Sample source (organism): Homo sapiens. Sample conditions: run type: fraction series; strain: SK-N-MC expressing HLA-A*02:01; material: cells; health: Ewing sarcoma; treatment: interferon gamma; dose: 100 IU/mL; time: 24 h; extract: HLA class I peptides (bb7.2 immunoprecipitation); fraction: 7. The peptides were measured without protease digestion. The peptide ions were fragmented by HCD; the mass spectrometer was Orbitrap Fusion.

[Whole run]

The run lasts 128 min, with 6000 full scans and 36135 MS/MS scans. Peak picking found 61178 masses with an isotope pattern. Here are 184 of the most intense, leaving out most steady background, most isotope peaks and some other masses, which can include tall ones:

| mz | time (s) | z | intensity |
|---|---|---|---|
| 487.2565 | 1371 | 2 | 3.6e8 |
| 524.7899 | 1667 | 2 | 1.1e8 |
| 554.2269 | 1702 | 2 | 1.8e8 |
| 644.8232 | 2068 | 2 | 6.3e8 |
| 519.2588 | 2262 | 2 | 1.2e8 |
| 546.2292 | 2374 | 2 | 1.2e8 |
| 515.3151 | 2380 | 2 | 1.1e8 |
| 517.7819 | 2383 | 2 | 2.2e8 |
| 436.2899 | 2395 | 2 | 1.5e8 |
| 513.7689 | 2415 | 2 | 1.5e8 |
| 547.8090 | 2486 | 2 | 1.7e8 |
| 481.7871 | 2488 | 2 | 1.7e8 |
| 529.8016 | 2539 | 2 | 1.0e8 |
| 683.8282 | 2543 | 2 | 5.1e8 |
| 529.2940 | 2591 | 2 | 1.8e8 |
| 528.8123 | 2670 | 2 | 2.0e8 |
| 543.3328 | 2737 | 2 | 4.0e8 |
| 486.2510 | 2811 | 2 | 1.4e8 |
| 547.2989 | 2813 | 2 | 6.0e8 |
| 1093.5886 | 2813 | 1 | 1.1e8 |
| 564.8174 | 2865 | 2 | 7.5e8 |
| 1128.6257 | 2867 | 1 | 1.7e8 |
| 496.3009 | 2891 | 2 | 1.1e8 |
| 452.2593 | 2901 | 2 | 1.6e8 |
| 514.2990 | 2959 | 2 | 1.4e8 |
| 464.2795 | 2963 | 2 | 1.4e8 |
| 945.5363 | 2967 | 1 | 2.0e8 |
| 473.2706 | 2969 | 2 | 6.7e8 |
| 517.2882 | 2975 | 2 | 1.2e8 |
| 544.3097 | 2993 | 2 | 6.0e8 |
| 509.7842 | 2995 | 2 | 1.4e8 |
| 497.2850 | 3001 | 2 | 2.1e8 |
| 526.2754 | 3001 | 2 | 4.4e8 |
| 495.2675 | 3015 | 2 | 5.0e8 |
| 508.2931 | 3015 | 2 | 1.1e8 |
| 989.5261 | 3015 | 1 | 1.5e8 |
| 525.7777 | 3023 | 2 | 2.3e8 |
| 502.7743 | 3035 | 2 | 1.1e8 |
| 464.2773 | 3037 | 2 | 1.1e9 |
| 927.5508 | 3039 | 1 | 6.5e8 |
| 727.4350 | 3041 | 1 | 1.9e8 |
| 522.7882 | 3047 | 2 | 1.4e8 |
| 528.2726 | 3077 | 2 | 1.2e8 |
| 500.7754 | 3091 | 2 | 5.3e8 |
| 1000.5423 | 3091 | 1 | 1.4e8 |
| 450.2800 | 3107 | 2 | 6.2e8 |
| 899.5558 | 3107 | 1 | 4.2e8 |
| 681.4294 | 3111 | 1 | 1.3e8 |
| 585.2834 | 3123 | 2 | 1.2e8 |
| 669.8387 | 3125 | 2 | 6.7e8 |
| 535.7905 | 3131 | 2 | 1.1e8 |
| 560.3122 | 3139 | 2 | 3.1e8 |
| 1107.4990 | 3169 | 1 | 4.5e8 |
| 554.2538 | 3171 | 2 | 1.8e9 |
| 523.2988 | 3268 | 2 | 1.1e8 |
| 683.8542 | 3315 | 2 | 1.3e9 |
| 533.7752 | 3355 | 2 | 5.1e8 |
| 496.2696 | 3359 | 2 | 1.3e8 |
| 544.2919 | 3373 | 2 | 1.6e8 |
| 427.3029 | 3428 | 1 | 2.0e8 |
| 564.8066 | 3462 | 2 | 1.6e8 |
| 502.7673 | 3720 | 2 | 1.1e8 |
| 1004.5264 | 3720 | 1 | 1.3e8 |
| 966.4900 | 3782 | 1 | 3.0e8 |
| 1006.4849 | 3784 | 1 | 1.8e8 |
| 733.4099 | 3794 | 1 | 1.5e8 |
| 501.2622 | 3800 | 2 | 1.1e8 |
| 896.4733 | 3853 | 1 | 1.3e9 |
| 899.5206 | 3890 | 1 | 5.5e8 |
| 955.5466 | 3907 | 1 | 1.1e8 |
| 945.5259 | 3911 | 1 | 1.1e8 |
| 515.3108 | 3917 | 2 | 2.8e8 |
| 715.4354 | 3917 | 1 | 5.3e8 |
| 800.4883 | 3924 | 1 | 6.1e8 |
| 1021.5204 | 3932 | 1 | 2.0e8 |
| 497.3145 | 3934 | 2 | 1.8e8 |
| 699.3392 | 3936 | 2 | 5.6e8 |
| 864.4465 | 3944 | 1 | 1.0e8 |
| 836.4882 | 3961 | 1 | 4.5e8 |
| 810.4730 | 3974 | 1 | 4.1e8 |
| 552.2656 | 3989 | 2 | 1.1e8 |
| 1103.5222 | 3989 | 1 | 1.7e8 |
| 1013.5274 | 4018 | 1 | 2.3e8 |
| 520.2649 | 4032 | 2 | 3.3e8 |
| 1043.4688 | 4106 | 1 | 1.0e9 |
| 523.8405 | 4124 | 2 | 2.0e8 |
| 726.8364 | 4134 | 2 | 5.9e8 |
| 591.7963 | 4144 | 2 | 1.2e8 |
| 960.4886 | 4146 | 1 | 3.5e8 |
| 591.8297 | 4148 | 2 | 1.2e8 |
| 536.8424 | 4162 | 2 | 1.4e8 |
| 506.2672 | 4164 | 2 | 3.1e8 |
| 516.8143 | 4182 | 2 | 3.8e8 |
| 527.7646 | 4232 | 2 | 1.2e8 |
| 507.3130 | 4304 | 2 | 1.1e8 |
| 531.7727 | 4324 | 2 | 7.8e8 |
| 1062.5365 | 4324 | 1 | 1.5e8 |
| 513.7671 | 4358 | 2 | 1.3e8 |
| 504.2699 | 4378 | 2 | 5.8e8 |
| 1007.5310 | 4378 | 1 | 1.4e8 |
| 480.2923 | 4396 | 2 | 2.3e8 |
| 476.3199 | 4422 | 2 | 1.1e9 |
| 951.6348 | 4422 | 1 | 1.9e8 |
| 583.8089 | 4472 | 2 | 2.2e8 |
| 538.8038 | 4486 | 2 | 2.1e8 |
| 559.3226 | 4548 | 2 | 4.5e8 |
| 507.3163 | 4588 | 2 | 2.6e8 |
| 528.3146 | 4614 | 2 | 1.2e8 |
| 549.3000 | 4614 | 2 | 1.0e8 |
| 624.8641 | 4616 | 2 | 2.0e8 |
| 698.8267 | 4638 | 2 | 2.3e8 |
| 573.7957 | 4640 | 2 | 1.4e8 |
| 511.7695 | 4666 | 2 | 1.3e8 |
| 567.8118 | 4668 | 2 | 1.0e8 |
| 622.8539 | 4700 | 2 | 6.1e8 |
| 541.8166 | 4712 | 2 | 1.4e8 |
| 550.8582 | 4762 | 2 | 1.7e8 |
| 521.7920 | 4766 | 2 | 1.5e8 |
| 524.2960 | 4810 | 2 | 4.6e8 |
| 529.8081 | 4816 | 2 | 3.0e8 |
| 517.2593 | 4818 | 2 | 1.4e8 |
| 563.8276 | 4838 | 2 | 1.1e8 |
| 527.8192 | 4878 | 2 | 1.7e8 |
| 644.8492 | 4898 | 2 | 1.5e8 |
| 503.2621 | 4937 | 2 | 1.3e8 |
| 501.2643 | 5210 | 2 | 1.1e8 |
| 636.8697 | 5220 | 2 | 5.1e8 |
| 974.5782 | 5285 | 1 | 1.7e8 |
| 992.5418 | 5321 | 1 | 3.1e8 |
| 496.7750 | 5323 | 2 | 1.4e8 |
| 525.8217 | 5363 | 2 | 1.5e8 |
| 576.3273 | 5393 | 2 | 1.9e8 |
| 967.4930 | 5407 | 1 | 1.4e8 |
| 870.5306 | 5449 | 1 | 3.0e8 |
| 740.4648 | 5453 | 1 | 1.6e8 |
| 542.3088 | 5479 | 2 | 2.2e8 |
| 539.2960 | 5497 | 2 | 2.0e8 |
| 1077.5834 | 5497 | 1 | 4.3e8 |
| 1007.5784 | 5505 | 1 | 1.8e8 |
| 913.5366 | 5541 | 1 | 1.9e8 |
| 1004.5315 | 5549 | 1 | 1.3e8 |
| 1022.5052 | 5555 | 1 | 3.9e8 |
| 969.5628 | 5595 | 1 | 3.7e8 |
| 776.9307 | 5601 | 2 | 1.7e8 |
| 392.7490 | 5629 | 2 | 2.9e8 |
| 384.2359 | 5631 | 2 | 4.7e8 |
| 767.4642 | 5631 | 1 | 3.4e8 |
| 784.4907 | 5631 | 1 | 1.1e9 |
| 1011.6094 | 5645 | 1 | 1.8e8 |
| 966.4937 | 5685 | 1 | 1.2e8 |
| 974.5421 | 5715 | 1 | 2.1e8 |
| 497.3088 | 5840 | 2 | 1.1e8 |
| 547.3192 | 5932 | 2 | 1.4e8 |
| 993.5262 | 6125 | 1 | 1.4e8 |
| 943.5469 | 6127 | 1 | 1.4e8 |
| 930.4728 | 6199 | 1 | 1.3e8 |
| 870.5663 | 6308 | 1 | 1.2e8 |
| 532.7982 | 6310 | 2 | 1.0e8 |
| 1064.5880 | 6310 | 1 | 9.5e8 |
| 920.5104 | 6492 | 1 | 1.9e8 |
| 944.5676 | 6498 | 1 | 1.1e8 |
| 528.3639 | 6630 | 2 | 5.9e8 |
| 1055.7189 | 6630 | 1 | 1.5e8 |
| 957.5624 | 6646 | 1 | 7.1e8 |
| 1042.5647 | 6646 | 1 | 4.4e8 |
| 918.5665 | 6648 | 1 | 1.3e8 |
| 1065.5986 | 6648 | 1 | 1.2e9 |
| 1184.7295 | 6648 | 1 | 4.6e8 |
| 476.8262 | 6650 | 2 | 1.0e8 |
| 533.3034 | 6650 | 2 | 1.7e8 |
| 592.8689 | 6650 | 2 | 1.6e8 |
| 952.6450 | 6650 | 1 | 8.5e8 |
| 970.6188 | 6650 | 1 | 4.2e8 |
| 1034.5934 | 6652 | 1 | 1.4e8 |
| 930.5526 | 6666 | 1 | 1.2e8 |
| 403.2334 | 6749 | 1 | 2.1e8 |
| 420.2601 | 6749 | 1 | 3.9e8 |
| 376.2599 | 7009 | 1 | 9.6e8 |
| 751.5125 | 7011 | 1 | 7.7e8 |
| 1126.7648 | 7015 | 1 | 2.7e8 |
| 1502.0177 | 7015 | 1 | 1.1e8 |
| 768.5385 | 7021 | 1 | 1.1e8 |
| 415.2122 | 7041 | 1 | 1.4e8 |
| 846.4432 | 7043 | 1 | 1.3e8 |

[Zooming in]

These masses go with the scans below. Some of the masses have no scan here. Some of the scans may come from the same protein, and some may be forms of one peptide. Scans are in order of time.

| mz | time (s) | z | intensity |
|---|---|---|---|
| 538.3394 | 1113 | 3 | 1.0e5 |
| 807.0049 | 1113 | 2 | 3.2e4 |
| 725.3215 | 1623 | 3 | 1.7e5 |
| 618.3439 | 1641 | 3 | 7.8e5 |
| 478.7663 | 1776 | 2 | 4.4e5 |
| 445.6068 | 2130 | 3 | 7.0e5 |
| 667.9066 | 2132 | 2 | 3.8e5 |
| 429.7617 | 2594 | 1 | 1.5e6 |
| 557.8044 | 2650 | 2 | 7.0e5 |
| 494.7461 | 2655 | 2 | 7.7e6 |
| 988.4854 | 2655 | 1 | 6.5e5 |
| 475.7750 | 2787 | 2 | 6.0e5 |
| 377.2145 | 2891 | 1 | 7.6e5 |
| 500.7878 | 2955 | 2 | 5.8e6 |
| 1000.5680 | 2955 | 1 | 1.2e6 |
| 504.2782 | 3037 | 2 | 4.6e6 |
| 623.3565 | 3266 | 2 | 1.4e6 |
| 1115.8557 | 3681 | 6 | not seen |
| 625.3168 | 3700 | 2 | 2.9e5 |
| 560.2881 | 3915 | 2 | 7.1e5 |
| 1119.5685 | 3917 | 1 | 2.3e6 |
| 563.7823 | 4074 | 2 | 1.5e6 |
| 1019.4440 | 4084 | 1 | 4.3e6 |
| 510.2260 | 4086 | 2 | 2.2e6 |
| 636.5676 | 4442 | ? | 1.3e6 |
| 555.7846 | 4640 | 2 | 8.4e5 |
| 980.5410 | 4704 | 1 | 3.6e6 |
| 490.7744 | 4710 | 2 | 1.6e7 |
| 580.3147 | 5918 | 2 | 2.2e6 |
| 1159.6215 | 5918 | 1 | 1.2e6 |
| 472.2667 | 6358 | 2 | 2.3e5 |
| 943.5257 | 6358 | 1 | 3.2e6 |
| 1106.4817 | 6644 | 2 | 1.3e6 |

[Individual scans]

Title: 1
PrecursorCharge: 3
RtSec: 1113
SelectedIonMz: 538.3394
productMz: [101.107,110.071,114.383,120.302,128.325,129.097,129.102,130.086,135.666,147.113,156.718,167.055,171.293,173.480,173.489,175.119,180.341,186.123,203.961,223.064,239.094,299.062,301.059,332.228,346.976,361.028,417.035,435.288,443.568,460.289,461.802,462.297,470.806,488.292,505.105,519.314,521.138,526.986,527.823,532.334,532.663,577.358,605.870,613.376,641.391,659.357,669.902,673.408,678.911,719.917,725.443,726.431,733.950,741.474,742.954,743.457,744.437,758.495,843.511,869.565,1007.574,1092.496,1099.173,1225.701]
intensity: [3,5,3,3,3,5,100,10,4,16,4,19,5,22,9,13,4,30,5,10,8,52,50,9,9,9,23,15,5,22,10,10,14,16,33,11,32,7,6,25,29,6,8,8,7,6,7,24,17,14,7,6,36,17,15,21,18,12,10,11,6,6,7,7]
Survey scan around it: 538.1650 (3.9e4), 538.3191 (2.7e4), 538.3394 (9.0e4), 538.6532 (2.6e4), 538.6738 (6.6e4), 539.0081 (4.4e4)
Assignments: y1+ +K at 147.113; y3+ +GK at 332.228; y5+ +GA at 460.289; y8+ +ANV at 744.437; y14++ at 678.911; y15++ +K at 742.954; b2++ +KK at 129.102; b7+ at 741.474; b8+ +K at 869.565; b8++ at 435.288; b9++ +A at 470.806; b10++ +N at 527.823; b11++ +V at 577.358; b12++ +G at 605.870; b13++ +A at 641.391; b14++ +G at 669.902; b15++ +K at 733.950; y1-NH3+ at 130.086; b9-H2O++ at 461.802; b9-NH3++ at 462.297; b10-NH3++ at 519.314; b15-NH3++ at 725.443; a1+ at 101.107; p-H2O+++ at 532.334; p-NH3+++ at 532.663; int(GK) at 186.123; y15++ M+1 at 743.457
Putative peptide: KKVRGTAKANVGAGKK (0.99)
Source protein: Small ribosomal subunit protein eS24 (RPS24, P62847)

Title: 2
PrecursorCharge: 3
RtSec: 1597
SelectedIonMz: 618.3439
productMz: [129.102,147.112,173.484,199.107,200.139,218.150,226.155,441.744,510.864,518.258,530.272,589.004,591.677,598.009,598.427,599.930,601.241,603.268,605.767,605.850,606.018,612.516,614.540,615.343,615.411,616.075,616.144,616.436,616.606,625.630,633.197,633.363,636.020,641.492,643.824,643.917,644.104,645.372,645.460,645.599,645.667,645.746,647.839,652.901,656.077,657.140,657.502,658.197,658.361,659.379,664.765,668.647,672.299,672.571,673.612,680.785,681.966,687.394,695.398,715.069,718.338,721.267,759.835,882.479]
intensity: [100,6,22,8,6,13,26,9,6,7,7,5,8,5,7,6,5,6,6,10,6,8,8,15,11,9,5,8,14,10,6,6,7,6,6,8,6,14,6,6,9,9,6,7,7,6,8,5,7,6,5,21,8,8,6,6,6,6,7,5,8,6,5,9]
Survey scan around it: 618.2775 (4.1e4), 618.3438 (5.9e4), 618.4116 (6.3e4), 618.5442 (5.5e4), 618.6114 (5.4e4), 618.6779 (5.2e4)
Assignments: no ion series assigned
Putative peptide: none found

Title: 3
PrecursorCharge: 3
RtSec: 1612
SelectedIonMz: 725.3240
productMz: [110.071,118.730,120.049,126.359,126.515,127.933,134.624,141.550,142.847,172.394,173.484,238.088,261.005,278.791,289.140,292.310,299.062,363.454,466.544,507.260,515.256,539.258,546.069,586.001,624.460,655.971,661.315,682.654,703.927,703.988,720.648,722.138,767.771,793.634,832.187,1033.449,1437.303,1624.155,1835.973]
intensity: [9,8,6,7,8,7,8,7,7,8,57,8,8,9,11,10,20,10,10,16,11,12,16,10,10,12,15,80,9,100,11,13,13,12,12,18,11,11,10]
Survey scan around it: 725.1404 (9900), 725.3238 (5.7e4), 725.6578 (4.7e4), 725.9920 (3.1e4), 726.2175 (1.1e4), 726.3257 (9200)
Assignments: no ion series assigned
Putative peptide: none found

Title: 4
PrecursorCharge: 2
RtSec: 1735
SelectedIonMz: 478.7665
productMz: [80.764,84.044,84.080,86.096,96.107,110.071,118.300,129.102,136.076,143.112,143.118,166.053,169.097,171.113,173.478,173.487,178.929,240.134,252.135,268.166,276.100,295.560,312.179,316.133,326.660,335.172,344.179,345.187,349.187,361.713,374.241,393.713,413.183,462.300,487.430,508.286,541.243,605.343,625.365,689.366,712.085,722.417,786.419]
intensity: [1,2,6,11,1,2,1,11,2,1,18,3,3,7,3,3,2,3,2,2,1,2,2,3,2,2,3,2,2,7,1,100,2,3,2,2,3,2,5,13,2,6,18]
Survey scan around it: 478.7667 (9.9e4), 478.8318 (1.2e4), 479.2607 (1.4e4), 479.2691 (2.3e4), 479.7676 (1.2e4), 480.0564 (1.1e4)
Assignments: no ion series assigned
Putative peptide: no peptide assigned

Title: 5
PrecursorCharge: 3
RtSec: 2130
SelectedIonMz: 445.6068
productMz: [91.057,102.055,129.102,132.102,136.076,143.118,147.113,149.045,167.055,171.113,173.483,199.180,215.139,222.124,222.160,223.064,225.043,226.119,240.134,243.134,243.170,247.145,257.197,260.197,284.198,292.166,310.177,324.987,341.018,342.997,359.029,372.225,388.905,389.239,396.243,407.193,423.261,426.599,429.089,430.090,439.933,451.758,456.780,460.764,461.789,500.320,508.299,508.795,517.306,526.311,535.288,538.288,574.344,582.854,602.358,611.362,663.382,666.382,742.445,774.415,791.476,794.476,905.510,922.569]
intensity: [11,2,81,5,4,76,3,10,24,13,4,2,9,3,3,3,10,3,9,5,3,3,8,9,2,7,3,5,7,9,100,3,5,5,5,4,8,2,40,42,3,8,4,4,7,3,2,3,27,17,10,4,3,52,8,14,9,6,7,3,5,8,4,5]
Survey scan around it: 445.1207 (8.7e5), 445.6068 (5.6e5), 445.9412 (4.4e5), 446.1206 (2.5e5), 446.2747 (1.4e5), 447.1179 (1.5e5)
Assignments: y1+ +L at 132.102; y2+ +K at 260.197; y3+ +Y at 423.261; y4+ +D at 538.288; y5+ +K at 666.382; y6+ +K at 794.476; y7+ +K at 922.569; y7++ at 461.789; y8++ +E at 526.311; y9++ +L at 582.854; y9+++ at 388.905; y10+++ +L at 426.599; b2+ +GL at 171.113; b3+ +L at 284.198; b8++ at 456.780; b10++ +YK at 602.358; y2-NH3+ at 243.170; y8-H2O++ at 517.306; y9-NH3++ at 574.344; a2+ at 143.118; p-NH3+++ at 439.933; int(KKD) at 372.225; int(KDY) at 407.193; int(KKKD) at 500.320; int(KKDY) at 535.288; imm E at 102.055; imm Y at 136.076; y9+++ M+1 at 389.239
Putative peptide: GLLEKKKDYKL (0.99)
Source protein: Probable U3 small nucleolar RNA-associated protein 11 (UTP11, Q9Y3A2)

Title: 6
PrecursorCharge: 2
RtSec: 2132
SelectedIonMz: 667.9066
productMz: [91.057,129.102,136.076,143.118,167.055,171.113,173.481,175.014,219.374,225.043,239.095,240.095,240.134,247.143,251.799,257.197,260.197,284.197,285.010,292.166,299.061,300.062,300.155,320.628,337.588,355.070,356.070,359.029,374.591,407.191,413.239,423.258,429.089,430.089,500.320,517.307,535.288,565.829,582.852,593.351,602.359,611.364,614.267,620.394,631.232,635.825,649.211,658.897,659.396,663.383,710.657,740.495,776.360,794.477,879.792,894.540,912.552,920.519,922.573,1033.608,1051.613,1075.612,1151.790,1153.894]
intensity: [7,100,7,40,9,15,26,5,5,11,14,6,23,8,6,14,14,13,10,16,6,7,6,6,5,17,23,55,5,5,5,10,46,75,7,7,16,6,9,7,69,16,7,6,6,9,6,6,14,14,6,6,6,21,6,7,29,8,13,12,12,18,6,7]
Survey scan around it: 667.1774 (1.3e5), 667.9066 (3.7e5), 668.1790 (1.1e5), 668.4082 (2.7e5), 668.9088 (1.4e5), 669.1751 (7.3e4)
Same neutral mass as scan 5, at another charge and at about the same time. Recurring here: that scan's b2+, b3+, b10++, y2+, y3+, y6+, y7+ and y9++.
Assignments: y2+ +KL at 260.197; y3+ +Y at 423.258; y6+ +KKD at 794.477; y7+ +K at 922.573; y8+ +E at 1051.613; y9++ +L at 582.852; b2+ +GL at 171.113; b3+ +L at 284.197; b4+ +E at 413.239; b8+ at 912.552; b9+ +Y at 1075.612; b10++ +K at 602.359; y8-H2O+ at 1033.608; y8-H2O++ at 517.307; b8-H2O+ at 894.540; b10-H2O++ at 593.351; a2+ at 143.118; p-H2O++ at 658.897; p-NH3++ at 659.396; int(KDY) at 407.191; int(KKKD) at 500.320; int(KKDY) at 535.288; imm Y at 136.076
Putative peptide: GLLEKKKDYKL (0.99)
Source protein: Probable U3 small nucleolar RNA-associated protein 11 (UTP11, Q9Y3A2)

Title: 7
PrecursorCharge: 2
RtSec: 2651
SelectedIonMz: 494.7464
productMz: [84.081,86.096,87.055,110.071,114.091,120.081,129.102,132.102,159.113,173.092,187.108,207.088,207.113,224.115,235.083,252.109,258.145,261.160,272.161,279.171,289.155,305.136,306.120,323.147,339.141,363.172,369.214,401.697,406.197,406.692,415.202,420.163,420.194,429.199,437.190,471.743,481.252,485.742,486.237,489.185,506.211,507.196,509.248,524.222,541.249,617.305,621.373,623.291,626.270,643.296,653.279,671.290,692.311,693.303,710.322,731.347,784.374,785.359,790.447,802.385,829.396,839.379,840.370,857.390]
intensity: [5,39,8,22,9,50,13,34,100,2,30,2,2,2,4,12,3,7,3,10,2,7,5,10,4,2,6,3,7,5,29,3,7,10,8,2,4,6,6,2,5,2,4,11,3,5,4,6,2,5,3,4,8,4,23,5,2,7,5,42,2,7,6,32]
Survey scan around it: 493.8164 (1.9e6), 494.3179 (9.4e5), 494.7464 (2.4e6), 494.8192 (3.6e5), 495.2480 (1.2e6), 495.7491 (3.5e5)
Assignments: y1+ +L at 132.102; y2+ +F at 279.171; y5+ +HNS at 617.305; y6+ +N at 731.347; y7+ +A at 802.385; y7++ at 401.697; b2+ +SV at 187.108; b3+ +A at 258.145; b5+ +NH at 509.248; b6+ +N at 623.291; b7+ +S at 710.322; b8+ +F at 857.390; b8++ at 429.199; y1-H2O+ at 114.091; y2-H2O+ at 261.160; y7-H2O+ at 784.374; y7-NH3+ at 785.359; b7-H2O+ at 692.311; b7-NH3+ at 693.303; b8-H2O+ at 839.379; b8-NH3+ at 840.370; b8-H2O++ at 420.194; a2+ at 159.113; a5+ at 481.252; a8+ at 829.396; p-H2O++ at 485.742; p-NH3++ at 486.237; int(NH-CO) at 224.115; int(NH) at 252.109; int(ANH) at 323.147; int(HNS) at 339.141; int(ANHN) at 437.190; imm L/I at 86.096; imm N at 87.055; imm H at 110.071; imm F at 120.081
Putative peptide: SVANHNSFL (0.99)
Source protein: Rho-related GTP-binding protein RhoH (RHOH, Q15669)

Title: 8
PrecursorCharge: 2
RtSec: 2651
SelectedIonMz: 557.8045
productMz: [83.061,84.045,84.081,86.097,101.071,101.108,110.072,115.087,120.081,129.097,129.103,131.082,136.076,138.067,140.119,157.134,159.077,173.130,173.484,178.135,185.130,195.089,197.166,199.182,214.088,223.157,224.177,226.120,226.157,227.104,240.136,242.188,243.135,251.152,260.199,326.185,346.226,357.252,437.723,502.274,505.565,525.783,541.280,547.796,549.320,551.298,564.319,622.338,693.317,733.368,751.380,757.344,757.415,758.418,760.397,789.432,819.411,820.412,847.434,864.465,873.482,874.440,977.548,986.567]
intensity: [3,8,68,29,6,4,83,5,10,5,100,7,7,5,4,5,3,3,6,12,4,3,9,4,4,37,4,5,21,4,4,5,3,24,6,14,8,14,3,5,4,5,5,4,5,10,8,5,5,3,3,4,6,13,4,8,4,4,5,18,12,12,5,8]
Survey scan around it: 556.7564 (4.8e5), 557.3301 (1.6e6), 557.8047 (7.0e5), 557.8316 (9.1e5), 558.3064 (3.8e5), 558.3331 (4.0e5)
Assignments: y3+ +HGL at 326.185; y5+ +PQ at 551.298; y6+ +A at 622.338; y7+ +E at 751.380; y8+ +L at 864.465; y9+ +I at 977.548; b2+ +HI at 251.152; b5+ +LEA at 564.319; b7+ +PQ at 789.432; y7-H2O+ at 733.368; y8-NH3+ at 847.434; b3-H2O+ at 346.226; a2+ at 223.157; imm E-H2O at 84.045; imm L/I at 86.097; imm Q at 101.071; imm H at 110.072
Putative peptide: HILEAPQHGL (0.99)
Source protein: FGFR1 oncogene partner 2 (FGFR1OP2, Q9NVK5)

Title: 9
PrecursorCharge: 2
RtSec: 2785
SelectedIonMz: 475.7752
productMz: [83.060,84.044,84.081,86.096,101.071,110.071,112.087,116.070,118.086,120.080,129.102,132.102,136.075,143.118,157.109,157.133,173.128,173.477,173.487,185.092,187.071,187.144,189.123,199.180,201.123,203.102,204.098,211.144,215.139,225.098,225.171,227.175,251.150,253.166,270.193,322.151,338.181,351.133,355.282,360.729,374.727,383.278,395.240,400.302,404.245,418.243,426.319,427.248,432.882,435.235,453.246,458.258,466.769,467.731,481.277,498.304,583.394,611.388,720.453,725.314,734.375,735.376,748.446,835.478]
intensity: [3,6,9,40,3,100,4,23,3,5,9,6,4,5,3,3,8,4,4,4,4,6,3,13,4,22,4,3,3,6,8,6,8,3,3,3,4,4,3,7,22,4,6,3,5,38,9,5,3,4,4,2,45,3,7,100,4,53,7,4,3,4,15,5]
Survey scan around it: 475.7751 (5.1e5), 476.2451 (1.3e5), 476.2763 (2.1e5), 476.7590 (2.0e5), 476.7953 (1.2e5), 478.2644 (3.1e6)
Assignments: y1+ +P at 116.070; y2+ +S at 203.102; y4+ +LH at 453.246; b2+ +RL at 270.193; b3+ +I at 383.278; b4+ +D at 498.304; b5+ +L at 611.388; b6+ +H at 748.446; b6++ at 374.727; b7+ +S at 835.478; b7++ at 418.243; y2-H2O+ at 185.092; y3-H2O+ at 322.151; y4-H2O+ at 435.235; b2-NH3+ at 253.166; b4-NH3+ at 481.277; a3+ at 355.282; a5+ at 583.394; a6+ at 720.453; p-H2O++ at 466.769; int(LI-CO) at 199.180; int(HS) at 225.098; int(LI) at 227.175; int(LH) at 251.150; int(LHS) at 338.181; imm L/I at 86.096; imm H at 110.071; imm R-NH3 at 112.087
Putative peptide: RLIDLHSP (0.85); else something else (0.15)
Source protein: Small ribosomal subunit protein uS10 (RPS20, P60866)

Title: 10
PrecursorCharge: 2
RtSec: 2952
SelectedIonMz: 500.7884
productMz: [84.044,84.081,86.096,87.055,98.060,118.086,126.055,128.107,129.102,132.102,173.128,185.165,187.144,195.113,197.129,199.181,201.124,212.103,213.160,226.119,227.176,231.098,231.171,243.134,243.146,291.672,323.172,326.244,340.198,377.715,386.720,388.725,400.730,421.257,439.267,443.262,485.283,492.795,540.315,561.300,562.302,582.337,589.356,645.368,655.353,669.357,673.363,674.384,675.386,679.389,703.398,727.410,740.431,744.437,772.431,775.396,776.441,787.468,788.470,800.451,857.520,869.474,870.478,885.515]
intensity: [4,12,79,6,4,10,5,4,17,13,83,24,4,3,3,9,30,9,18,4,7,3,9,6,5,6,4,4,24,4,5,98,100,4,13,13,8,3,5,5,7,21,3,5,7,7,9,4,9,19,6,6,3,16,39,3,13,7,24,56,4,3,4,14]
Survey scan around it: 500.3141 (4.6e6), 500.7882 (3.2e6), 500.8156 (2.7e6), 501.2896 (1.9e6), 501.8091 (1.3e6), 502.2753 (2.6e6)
Assignments: y1+ +L at 132.102; y5+ at 589.356; y6+ +N at 703.398; y7+ +P at 800.451; y7++ at 400.730; b2+ +SL at 201.124; b5+ +PNK at 540.315; b7+ +VT at 740.431; b8+ +E at 869.474; y2-H2O+ at 243.134; a2+ at 173.128; int(PN) at 212.103; int(TE) at 231.098; int(NK) at 243.146; int(PNK) at 340.198; int(PNKV) at 439.267; int(NKVT) at 443.262; int(PNKVTE) at 669.357; imm E-H2O at 84.044; imm K-NH3 at 84.081; imm L/I at 86.096; imm N at 87.055
Putative peptide: SLPNKVTEL (0.90); else VTPNKTEVL (0.10)
Source protein: Angiogenic factor with G patch and FHA domains 1 (AGGF1, Q8N302)

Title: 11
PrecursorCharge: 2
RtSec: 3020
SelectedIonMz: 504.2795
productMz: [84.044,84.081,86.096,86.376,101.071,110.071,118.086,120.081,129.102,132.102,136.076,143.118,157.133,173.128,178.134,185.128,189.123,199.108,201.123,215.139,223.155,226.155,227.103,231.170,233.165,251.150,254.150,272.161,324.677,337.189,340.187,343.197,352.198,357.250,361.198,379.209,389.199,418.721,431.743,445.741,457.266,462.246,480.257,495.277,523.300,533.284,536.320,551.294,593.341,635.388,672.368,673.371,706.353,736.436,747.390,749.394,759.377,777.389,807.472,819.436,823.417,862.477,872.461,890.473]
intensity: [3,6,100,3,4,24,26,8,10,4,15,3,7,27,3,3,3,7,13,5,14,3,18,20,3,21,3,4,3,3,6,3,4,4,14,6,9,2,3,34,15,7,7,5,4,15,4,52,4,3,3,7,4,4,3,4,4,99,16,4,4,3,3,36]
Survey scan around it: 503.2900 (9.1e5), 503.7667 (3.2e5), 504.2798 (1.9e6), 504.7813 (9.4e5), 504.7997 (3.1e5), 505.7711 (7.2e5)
Assignments: y1+ +V at 118.086; y2+ +L at 231.170; y4+ +PE at 457.266; b2+ +HL at 251.150; b3+ +Q at 379.209; b4+ +T at 480.257; b5+ +A at 551.294; b6++ +P at 324.677; b7+ +E at 777.389; b7++ at 389.199; b8+ +L at 890.473; b8++ at 445.741; b3-H2O+ at 361.198; b4-H2O+ at 462.246; b5-H2O+ at 533.284; b7-H2O+ at 759.377; b8-H2O+ at 872.461; a2+ at 223.155; a5+ at 523.300; a7+ at 749.394; a8+ at 862.477; p-H2O++ at 495.277; int(PE-CO) at 199.108; int(PE) at 227.103; int(PEL) at 340.187; int(LQT) at 343.197; imm E-H2O at 84.044; imm L/I at 86.096; imm Q at 101.071; imm H at 110.071
Putative peptide: HLQTAPELV (0.99)
Source protein: Probable U3 small nucleolar RNA-associated protein 11 (UTP11, Q9Y3A2)

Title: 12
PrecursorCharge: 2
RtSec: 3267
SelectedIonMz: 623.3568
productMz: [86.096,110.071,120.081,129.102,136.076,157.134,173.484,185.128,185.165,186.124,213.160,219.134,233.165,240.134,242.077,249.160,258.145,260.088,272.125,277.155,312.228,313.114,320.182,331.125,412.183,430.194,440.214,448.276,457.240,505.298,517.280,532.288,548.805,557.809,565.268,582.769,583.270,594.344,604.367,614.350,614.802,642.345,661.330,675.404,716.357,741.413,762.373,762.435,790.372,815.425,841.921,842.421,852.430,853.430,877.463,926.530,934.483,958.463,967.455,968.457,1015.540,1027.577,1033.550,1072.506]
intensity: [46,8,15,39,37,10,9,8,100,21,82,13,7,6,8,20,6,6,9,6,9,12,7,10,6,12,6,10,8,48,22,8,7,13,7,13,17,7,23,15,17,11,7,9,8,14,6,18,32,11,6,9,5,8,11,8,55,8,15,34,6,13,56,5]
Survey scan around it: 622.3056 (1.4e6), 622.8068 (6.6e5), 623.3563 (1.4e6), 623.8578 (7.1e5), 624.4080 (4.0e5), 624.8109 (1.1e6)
Assignments: y2+ +SL at 219.134; y3+ +T at 320.182; y4+ +K at 448.276; y5+ +G at 505.298; y6+ +V at 604.367; y7+ +A at 675.404; y8+ +S at 762.435; y9+ +D at 877.463; y10+ +G at 934.483; y11+ +V at 1033.550; y11++ at 517.280; b2+ +VL at 213.160; b3+ +V at 312.228; b7+ at 642.345; b8+ +V at 741.413; b10+ +GK at 926.530; b11+ +T at 1027.577; b12++ +S at 557.809; y11-H2O+ at 1015.540; b12-H2O++ at 548.805; a2+ at 185.165; p-H2O++ at 614.350; int(GK) at 186.124; int(SAV-H2O) at 240.134; int(GDS-H2O) at 242.077; int(SAV) at 258.145; int(GDS) at 260.088; int(VGD) at 272.125; int(GDSA) at 331.125; imm L/I at 86.096
Putative peptide: VLVGDSAVGKTSL (0.99)
Source protein: Rho-related GTP-binding protein RhoH (RHOH, Q15669)
Probable second peptide in the scan: RIFDEEPANGV (2+), giving y5+ at 457.240; b4+ at 532.288; b5+ at 661.330; b6+ at 790.372; b8+ at 958.463; b9+ at 1072.506

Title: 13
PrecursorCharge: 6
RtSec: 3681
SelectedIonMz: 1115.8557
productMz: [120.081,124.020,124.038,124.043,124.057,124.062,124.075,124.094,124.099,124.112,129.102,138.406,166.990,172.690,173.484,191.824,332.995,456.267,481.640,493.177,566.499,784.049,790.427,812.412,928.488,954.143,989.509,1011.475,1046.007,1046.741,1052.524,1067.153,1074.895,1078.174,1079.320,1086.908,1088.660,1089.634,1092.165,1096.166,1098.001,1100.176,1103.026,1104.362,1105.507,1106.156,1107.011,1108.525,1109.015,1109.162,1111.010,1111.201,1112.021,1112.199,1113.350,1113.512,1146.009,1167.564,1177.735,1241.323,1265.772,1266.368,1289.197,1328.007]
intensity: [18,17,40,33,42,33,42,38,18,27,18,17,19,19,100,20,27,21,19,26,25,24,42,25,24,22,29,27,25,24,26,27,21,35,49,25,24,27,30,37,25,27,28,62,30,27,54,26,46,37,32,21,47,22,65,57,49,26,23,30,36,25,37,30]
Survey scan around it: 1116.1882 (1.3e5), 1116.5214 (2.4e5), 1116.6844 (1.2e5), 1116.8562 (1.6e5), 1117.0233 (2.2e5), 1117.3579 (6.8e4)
Assignments: no ion series assigned
Putative peptide: no confident match

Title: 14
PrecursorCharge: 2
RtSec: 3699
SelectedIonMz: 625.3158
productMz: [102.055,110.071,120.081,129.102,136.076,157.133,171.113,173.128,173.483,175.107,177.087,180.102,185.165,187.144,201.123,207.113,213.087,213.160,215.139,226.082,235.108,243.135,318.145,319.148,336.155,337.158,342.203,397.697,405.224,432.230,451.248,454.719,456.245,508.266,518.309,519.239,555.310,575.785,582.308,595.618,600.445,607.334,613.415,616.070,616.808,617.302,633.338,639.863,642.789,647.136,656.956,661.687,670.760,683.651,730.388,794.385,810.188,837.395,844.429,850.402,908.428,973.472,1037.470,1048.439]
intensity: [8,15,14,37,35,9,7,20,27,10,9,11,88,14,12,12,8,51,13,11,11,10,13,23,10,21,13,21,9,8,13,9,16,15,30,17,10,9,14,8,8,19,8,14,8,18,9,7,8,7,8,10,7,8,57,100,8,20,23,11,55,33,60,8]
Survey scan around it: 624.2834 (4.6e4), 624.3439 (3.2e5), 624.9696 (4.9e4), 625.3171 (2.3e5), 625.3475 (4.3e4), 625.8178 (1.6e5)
Assignments: y4+ at 582.308; y6+ +PD at 794.385; y6++ at 397.697; y7+ +N at 908.428; y7++ at 454.719; y8+ +E at 1037.470; y8++ at 519.239; y9++ +L at 575.785; b2+ +VL at 213.160; b3+ +E at 342.203; b4+ +N at 456.245; y4-CH4SO+ at 518.309; y5-CH4SO+ at 633.338; y6-CH4SO+ at 730.388; y7-CH4SO+ at 844.429; y8-CH4SO+ at 973.472; a2+ at 185.165; p-NH3++ at 616.808; imm E at 102.055; imm F at 120.081
Putative peptide: VLENPDFM(ox)RL (0.90)
Source protein: Ankyrin repeat and LEM domain-containing protein 2 (ANKLE2, Q86XL3)

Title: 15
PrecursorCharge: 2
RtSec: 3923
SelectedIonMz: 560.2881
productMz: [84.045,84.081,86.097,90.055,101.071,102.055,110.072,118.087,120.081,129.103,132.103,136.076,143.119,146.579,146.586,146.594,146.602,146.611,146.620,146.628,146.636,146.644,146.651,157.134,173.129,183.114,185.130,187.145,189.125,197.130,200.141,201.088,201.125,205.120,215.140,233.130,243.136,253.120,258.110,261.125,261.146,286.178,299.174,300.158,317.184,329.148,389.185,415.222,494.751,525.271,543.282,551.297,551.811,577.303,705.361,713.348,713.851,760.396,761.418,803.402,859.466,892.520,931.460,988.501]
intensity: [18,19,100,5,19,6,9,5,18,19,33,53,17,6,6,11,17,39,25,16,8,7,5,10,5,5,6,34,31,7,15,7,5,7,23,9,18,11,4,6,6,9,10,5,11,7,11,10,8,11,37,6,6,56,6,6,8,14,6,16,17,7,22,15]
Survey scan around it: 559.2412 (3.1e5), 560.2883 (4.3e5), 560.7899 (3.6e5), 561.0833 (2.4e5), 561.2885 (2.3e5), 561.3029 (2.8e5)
Assignments: y1+ +L at 132.103; y2+ +G at 189.125; y3+ +Q at 317.184; y5+ +PY at 577.303; y6+ +Q at 705.361; b2+ +TL at 215.140; b3+ +A at 286.178; b4+ +E at 415.222; b5+ +Q at 543.282; b7+ +PY at 803.402; b8+ +Q at 931.460; y3-H2O+ at 299.174; y3-NH3+ at 300.158; b2-H2O+ at 197.130; b5-H2O+ at 525.271; a2+ at 187.145; int(LA-CO) at 157.134; int(LA) at 185.130; int(AE) at 201.088; int(PY-CO) at 233.130; int(EQ) at 258.110; int(PY) at 261.125; int(AEQ) at 329.148; int(QPY) at 389.185; imm E-H2O at 84.045; imm L/I at 86.097; imm Q at 101.071; imm E at 102.055; imm Y at 136.076
Putative peptide: TLAEQPYQGL (0.99)
Source protein: Insulin-like growth factor 1 receptor (IGF1R, P08069) (or a close relative)

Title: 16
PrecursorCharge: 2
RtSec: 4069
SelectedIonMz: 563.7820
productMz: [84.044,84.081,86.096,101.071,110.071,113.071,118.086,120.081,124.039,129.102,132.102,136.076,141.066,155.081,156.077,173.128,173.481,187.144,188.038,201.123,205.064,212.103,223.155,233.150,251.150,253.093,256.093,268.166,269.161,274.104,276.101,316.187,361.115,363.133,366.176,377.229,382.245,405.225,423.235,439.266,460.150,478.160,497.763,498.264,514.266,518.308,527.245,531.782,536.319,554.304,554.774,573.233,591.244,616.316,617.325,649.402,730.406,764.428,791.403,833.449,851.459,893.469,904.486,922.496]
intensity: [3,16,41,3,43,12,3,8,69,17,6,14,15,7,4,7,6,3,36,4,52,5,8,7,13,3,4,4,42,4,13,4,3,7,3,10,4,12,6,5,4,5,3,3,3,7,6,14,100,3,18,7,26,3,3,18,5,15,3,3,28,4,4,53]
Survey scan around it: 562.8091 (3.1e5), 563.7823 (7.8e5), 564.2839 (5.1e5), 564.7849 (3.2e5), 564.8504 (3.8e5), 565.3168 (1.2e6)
Assignments: y1+ +L at 132.102; y2+ +H at 269.161; y3+ +L at 382.245; y4+ +G at 439.266; y5+ +P at 536.319; y6+ +I at 649.402; y7+ +D at 764.428; y8+ +S at 851.459; y9+ +A at 922.496; b2+ +GM(ox) at 205.064; b3+ +A at 276.101; b4+ +S at 363.133; b5+ +D at 478.160; b6+ +I at 591.244; y2-H2O+ at 251.150; y8-H2O+ at 833.449; y9-H2O+ at 904.486; b2-CH4SO+ at 141.066; b3-CH4SO+ at 212.103; b5-H2O+ at 460.150; b6-CH4SO+ at 527.245; b6-H2O+ at 573.233; p-CH4SO++ at 531.782; p-H2O++ at 554.774; int(PG) at 155.081; int(ASD-H2O) at 256.093; int(IPG) at 268.166; int(ASD) at 274.104; int(PGLH) at 405.225; imm L/I at 86.096; imm H at 110.071
Putative peptide: GM(ox)ASDIPGLHL (0.99)
Source protein: Golgi-specific brefeldin A-resistance guanine nucleotide exchange factor 1 (GBF1, Q92538)

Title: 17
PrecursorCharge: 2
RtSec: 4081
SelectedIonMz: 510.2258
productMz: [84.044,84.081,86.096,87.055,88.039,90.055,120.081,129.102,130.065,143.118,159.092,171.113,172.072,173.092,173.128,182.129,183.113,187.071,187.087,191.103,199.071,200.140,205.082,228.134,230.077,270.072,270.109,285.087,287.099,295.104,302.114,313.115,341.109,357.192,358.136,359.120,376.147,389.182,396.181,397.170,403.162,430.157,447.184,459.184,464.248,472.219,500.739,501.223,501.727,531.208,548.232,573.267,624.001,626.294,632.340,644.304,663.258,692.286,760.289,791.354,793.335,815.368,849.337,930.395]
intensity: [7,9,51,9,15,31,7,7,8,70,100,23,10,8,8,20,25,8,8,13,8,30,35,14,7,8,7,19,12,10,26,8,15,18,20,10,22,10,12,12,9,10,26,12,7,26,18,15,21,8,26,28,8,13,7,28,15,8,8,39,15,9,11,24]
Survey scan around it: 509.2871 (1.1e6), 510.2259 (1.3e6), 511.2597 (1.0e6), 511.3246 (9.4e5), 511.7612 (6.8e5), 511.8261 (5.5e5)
Assignments: y1+ +A at 90.055; y2+ +D at 205.082; y4+ +GN at 376.147; y5+ +A at 447.184; y6+ +T at 548.232; y7+ +D at 663.258; y8+ +W at 849.337; b2+ +GL at 171.113; b3+ +W at 357.192; b4+ +D at 472.219; b5+ +T at 573.267; b6+ +A at 644.304; b8+ +GN at 815.368; b9+ +D at 930.395; y2-H2O+ at 187.071; y4-H2O+ at 358.136; y4-NH3+ at 359.120; y5-NH3+ at 430.157; y6-NH3+ at 531.208; b6-H2O+ at 626.294; a2+ at 143.118; p-H2O++ at 501.223; int(GN) at 172.072; int(TA) at 173.092; int(ND) at 230.077; int(GND) at 287.099; int(WD) at 302.114; int(WDT) at 403.162; imm L/I at 86.096; imm N at 87.055; imm D at 88.039; imm W at 159.092
Putative peptide: GLWDTAGNDA (0.99)
Source protein: Rho-related GTP-binding protein RhoH (RHOH, Q15669)

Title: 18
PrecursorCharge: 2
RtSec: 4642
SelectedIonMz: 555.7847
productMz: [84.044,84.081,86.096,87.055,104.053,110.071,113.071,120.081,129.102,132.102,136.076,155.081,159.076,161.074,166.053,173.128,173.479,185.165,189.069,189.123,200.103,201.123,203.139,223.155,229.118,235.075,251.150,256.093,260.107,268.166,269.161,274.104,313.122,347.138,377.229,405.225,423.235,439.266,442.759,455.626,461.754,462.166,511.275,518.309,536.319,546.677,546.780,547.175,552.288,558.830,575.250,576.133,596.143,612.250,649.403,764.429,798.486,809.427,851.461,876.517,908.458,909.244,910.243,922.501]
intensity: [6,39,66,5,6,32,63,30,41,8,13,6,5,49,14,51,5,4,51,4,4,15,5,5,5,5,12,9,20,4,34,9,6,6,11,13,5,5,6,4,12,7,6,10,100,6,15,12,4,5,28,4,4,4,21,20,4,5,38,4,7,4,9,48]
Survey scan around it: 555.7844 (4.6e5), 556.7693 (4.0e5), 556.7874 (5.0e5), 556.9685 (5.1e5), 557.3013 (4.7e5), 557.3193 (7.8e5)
Against scan 16, the neutral mass is about 15.99 Da lighter. Shared peaks include scan 16's y1+, y2+, y4+, y5+, y6+, y7+, y8+ and y9+. Shifted by that mass: scan 16's b2+ to 189.069, b3+ to 260.107, b4+ to 347.138, b5+ to 462.166, b6+ to 575.250.
Assignments: y1+ +L at 132.102; y2+ +H at 269.161; y4+ +GL at 439.266; y5+ +P at 536.319; y6+ +I at 649.403; y7+ +D at 764.429; y8+ +S at 851.461; y9+ +A at 922.501; y9++ at 461.754; b2+ +GM at 189.069; b3+ +A at 260.107; b4+ +S at 347.138; b5+ +D at 462.166; b6+ +I at 575.250; y2-H2O+ at 251.150; a2+ at 161.074; p-H2O++ at 546.780; int(PG) at 155.081; int(AS) at 159.076; int(DI-CO) at 201.123; int(DI) at 229.118; int(ASD-H2O) at 256.093; int(IPG) at 268.166; int(ASD) at 274.104; int(PGLH) at 405.225; imm L/I at 86.096; imm M at 104.053; imm H at 110.071
Putative peptide: GMASDIPGLHL (0.99)
Source protein: Golgi-specific brefeldin A-resistance guanine nucleotide exchange factor 1 (GBF1, Q92538)

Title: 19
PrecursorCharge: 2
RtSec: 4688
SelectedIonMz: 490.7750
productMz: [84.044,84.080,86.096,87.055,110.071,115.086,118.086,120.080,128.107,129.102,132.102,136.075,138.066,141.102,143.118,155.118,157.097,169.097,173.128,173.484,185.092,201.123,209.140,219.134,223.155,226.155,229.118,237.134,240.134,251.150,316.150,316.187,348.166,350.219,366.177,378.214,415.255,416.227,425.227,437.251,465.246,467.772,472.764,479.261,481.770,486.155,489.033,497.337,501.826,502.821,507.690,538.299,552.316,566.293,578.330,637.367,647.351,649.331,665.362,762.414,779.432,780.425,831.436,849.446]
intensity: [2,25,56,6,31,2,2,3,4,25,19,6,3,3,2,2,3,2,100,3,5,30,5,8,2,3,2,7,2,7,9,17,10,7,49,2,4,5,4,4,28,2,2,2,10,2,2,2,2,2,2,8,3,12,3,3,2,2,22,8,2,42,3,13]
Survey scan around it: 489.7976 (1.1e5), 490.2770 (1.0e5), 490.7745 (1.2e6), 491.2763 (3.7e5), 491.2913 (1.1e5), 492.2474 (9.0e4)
Assignments: y1+ +L at 132.102; y2+ +S at 219.134; y3+ +P at 316.187; y4+ +V at 415.255; y5+ +H at 552.316; y7+ +DL at 780.425; b2+ +SL at 201.123; b3+ +D at 316.150; b5+ +LH at 566.293; b6+ +V at 665.362; b7+ +P at 762.414; b8+ +S at 849.446; b8++ at 425.227; b6-H2O+ at 647.351; b8-H2O+ at 831.436; a2+ at 173.128; a5+ at 538.299; a6+ at 637.367; p-H2O++ at 481.770; int(PS-CO) at 157.097; int(PS) at 185.092; int(HV-CO) at 209.140; int(LH-CO) at 223.155; int(LD) at 229.118; int(HV) at 237.134; int(LH) at 251.150; int(LHV) at 350.219; int(DLH) at 366.177; int(DLHV) at 465.246; int(LDLH) at 479.261; imm L/I at 86.096; imm H at 110.071
Putative peptide: SLDLHVPSL (0.99)
Source protein: Regulator of telomere elongation helicase 1 (RTEL1, Q9NZ71)

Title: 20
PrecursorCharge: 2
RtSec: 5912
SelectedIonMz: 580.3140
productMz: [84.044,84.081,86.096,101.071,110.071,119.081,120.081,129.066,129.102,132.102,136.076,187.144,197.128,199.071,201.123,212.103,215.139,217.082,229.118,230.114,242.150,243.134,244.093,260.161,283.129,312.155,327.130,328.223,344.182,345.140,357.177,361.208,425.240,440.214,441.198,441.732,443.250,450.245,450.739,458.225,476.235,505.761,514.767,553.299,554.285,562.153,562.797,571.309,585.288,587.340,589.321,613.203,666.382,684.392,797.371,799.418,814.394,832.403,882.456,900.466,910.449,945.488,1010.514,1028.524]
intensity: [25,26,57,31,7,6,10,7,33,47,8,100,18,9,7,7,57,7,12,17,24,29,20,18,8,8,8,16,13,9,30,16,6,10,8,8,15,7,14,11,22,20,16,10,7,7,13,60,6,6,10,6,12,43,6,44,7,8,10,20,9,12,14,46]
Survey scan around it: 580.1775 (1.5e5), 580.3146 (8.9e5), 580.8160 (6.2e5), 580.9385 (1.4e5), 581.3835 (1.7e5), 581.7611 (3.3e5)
Assignments: y1+ +L at 132.102; y2+ +Q at 260.161; y3+ +T at 361.208; y4+ +D at 476.235; y5+ +L at 589.321; y7+ +DQ at 832.403; y8+ +L at 945.488; b2+ +TL at 215.139; b3+ +L at 328.223; b4+ +D at 443.250; b5+ +Q at 571.309; b6+ +L at 684.392; b7+ +D at 799.418; b8+ +T at 900.466; b9+ +Q at 1028.524; y2-H2O+ at 242.150; y2-NH3+ at 243.134; y3-NH3+ at 344.182; y4-H2O+ at 458.225; y7-H2O+ at 814.394; b2-H2O+ at 197.128; b4-H2O+ at 425.240; b5-H2O+ at 553.299; b5-NH3+ at 554.285; b6-H2O+ at 666.382; b8-H2O+ at 882.456; b9-H2O+ at 1010.514; a2+ at 187.144; int(DT-H2O) at 199.071; int(LD-CO) at 201.123; int(TQ-H2O) at 212.103; int(DT) at 217.082; int(LD) at 229.118; int(TQ) at 230.114; int(DQ) at 244.093; int(DTQ-H2O) at 327.130; int(DTQ) at 345.140; int(LDQ) at 357.177; imm Q-NH3 at 84.044; imm L/I at 86.096; imm Q at 101.071
Putative peptide: TLLDQLDTQL (0.99)
Source protein: Beclin-1 (BECN1, Q14457)

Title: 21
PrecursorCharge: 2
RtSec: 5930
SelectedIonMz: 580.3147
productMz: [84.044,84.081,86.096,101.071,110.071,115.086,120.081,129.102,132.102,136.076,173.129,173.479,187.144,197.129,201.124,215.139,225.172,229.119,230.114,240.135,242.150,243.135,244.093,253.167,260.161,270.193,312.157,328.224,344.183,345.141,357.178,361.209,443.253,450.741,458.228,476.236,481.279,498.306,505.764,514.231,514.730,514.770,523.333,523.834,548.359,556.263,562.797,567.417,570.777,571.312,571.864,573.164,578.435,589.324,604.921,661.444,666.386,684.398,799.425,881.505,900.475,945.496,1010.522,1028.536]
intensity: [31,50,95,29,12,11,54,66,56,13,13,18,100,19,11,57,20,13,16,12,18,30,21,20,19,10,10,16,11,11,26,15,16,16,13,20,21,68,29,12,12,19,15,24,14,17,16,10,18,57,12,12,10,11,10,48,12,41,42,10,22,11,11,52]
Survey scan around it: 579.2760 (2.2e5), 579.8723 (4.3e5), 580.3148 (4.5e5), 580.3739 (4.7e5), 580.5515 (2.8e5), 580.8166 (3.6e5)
The same precursor as scan 20 and at about the same time. Shared peaks include scan 20's b8+, b9+, y1+, y2+, y3+, y4+, y5+ and y8+.
Assignments: y1+ +L at 132.102; y2+ +Q at 260.161; y3+ +T at 361.209; y4+ +D at 476.236; y5+ +L at 589.324; y8+ +LDQ at 945.496; b2+ +TL at 215.139; b3+ +L at 328.224; b4+ +D at 443.253; b5+ +Q at 571.312; b6+ +L at 684.398; b7+ +D at 799.425; b8+ +T at 900.475; b9+ +Q at 1028.536; y2-H2O+ at 242.150; y2-NH3+ at 243.135; y3-NH3+ at 344.183; y4-H2O+ at 458.228; b2-H2O+ at 197.129; b6-H2O+ at 666.386; b9-H2O+ at 1010.522; a2+ at 187.144; int(LD-CO) at 201.124; int(LD) at 229.119; int(TQ) at 230.114; int(DQ) at 244.093; int(DTQ) at 345.141; int(LDQ) at 357.178; imm Q-NH3 at 84.044; imm L/I at 86.096; imm Q at 101.071
Putative peptide: TLLDQLDTQL (0.99)
Source protein: Beclin-1 (BECN1, Q14457)

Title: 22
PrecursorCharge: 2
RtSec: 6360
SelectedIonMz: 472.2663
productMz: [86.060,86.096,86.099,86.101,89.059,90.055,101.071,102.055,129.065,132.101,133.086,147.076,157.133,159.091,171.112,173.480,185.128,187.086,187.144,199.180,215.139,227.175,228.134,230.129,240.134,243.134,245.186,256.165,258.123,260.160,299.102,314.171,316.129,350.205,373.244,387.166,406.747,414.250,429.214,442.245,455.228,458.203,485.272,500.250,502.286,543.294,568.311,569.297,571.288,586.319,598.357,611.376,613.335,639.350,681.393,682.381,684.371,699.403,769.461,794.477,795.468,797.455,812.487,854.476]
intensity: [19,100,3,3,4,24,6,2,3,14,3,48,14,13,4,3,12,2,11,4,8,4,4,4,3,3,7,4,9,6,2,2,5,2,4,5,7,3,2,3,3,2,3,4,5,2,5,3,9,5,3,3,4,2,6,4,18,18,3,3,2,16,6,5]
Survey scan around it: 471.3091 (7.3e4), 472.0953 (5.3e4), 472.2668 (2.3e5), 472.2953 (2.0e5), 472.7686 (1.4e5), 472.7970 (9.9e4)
Assignments: y1+ +A at 90.055; y2+ +G at 147.076; y3+ +L at 260.160; y4+ +L at 373.244; y5+ +E at 502.286; b2+ +AL at 185.128; b3+ +A at 256.165; b4+ +W at 442.245; b5+ +E at 571.288; b6+ +L at 684.371; b7+ +L at 797.455; b8+ +G at 854.476; y2-H2O+ at 129.065; a2+ at 157.133; a4+ at 414.250; a5+ at 543.294; a7+ at 769.461; int(LG) at 171.112; int(LL-CO) at 199.180; int(EL-CO) at 215.139; int(LL) at 227.175; int(AW-CO) at 230.129; int(EL) at 243.134; int(AW) at 258.123; int(WE) at 316.129; int(AWE) at 387.166; int(WEL) at 429.214; int(LAWE) at 500.250; imm L/I at 86.096; imm E at 102.055; imm W at 159.091
Putative peptide: ALAWELLGA (0.99)
Source protein: Ankyrin repeat and LEM domain-containing protein 2 (ANKLE2, Q86XL3)

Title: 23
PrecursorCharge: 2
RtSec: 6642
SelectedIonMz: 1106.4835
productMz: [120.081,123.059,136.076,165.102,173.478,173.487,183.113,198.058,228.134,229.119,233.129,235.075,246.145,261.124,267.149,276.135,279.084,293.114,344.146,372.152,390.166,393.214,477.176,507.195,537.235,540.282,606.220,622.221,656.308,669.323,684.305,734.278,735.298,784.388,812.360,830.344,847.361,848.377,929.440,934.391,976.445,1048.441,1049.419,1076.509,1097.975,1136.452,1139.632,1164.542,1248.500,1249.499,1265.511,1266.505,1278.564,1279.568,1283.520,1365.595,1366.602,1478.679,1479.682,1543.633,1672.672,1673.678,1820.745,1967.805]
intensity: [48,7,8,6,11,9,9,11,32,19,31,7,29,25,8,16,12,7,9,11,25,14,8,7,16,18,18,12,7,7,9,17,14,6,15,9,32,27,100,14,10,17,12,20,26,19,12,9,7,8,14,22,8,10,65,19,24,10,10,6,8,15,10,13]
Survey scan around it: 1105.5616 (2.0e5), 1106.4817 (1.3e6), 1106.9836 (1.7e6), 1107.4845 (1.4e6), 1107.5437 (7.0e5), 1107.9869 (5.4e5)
Assignments: y2+ +QV at 246.145; y3+ +F at 393.214; y4+ +F at 540.282; y5+ +E at 669.323; y7+ +PY at 929.440; y8+ +F at 1076.509; y10+ +DS at 1278.564; y11+ +S at 1365.595; y12+ +L at 1478.679; b2+ +SM(ox) at 235.075; b4+ +QN at 477.176; b5+ +E at 606.220; b6+ +Q at 734.278; b7+ +L at 847.361; b8+ +S at 934.391; b9+ +D at 1049.419; b10+ +S at 1136.452; b11+ +F at 1283.520; b13+ +PY at 1543.633; b14+ +E at 1672.672; y2-H2O+ at 228.134; y2-NH3+ at 229.119; b11-H2O+ at 1265.511; b11-NH3+ at 1266.505; p-NH3++ at 1097.975; int(PY-CO) at 233.129; int(PY) at 261.124; int(FQ) at 276.135; int(YE) at 293.114; int(QNE) at 372.152; int(PYE) at 390.166; int(FPYE) at 537.235; int(PYEFF) at 684.305; int(PYEFFQ) at 812.360; imm F at 120.081; imm Y at 136.076; y10+ M+1 at 1279.568; y11+ M+1 at 1366.602; y12+ M+1 at 1479.682; b14+ M+1 at 1673.678
Putative peptide: SM(ox)QNEQLSDSFPYEFFQV (0.99)
Source protein: Proto-oncogene c-Rel (REL, Q04864)

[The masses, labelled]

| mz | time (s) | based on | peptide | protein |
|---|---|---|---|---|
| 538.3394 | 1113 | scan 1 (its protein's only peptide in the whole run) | KKVRGTAKANVGAGKK | RPS24 (rests on one peptide) |
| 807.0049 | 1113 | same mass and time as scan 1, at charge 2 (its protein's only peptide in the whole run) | KKVRGTAKANVGAGKK | RPS24 (rests on one peptide) |
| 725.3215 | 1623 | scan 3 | unknown | - |
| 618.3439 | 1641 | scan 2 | unknown | - |
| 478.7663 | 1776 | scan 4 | unknown | - |
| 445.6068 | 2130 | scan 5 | GLLEKKKDYKL | UTP11 |
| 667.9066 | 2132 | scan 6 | GLLEKKKDYKL | UTP11 |
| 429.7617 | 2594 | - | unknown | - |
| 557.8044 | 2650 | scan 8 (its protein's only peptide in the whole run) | HILEAPQHGL | FGFR1OP2 (rests on one peptide) |
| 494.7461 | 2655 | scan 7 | SVANHNSFL | RHOH |
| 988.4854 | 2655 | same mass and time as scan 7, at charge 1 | SVANHNSFL | RHOH |
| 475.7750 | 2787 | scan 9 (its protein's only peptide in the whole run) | RLIDLHSP | RPS20 (rests on one peptide) |
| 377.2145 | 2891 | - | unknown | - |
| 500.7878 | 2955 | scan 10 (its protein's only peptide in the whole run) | SLPNKVTEL | AGGF1 (rests on one peptide) |
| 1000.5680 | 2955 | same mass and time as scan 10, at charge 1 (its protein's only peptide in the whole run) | SLPNKVTEL | AGGF1 (rests on one peptide) |
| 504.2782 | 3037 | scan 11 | HLQTAPELV | UTP11 |
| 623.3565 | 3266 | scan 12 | VLVGDSAVGKTSL | RHOH |
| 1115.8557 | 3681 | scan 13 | unknown | - |
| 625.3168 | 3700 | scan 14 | VLENPDFM(ox)RL | ANKLE2 |
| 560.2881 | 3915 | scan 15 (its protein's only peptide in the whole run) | TLAEQPYQGL | IGF1R (or a close relative) (rests on one peptide) |
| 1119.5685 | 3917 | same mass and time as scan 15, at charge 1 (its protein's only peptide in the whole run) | TLAEQPYQGL | IGF1R (or a close relative) (rests on one peptide) |
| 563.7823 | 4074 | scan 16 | GM(ox)ASDIPGLHL | GBF1 |
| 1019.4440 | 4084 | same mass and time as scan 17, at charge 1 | GLWDTAGNDA | RHOH |
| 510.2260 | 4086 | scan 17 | GLWDTAGNDA | RHOH |
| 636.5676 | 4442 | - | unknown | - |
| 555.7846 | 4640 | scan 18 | GMASDIPGLHL | GBF1 |
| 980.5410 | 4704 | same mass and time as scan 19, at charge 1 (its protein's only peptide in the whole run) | SLDLHVPSL | RTEL1 (rests on one peptide) |
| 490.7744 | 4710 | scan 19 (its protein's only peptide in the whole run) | SLDLHVPSL | RTEL1 (rests on one peptide) |
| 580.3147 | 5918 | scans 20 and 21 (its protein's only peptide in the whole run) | TLLDQLDTQL | BECN1 (rests on one peptide) |
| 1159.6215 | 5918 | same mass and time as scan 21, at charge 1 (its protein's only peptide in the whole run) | TLLDQLDTQL | BECN1 (rests on one peptide) |
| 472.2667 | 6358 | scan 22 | ALAWELLGA | ANKLE2 |
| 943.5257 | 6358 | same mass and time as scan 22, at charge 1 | ALAWELLGA | ANKLE2 |
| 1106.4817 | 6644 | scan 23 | SM(ox)QNEQLSDSFPYEFFQV | REL |

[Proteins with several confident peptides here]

- Scans 5, 6 and 11: 2 peptides of Probable U3 small nucleolar RNA-associated protein 11 (UTP11, Q9Y3A2). These scans cover residues 29-39 and 154-162 of its 253 residues.
- Scans 7, 12 and 17: 3 peptides of Rho-related GTP-binding protein RhoH (RHOH, Q15669). These scans cover residues 8-20, 55-64 and 84-92 of its 191 residues.
- Scans 14 and 22: 2 peptides of Ankyrin repeat and LEM domain-containing protein 2 (ANKLE2, Q86XL3). These scans cover residues 13-21 and 373-382 of its 938 residues.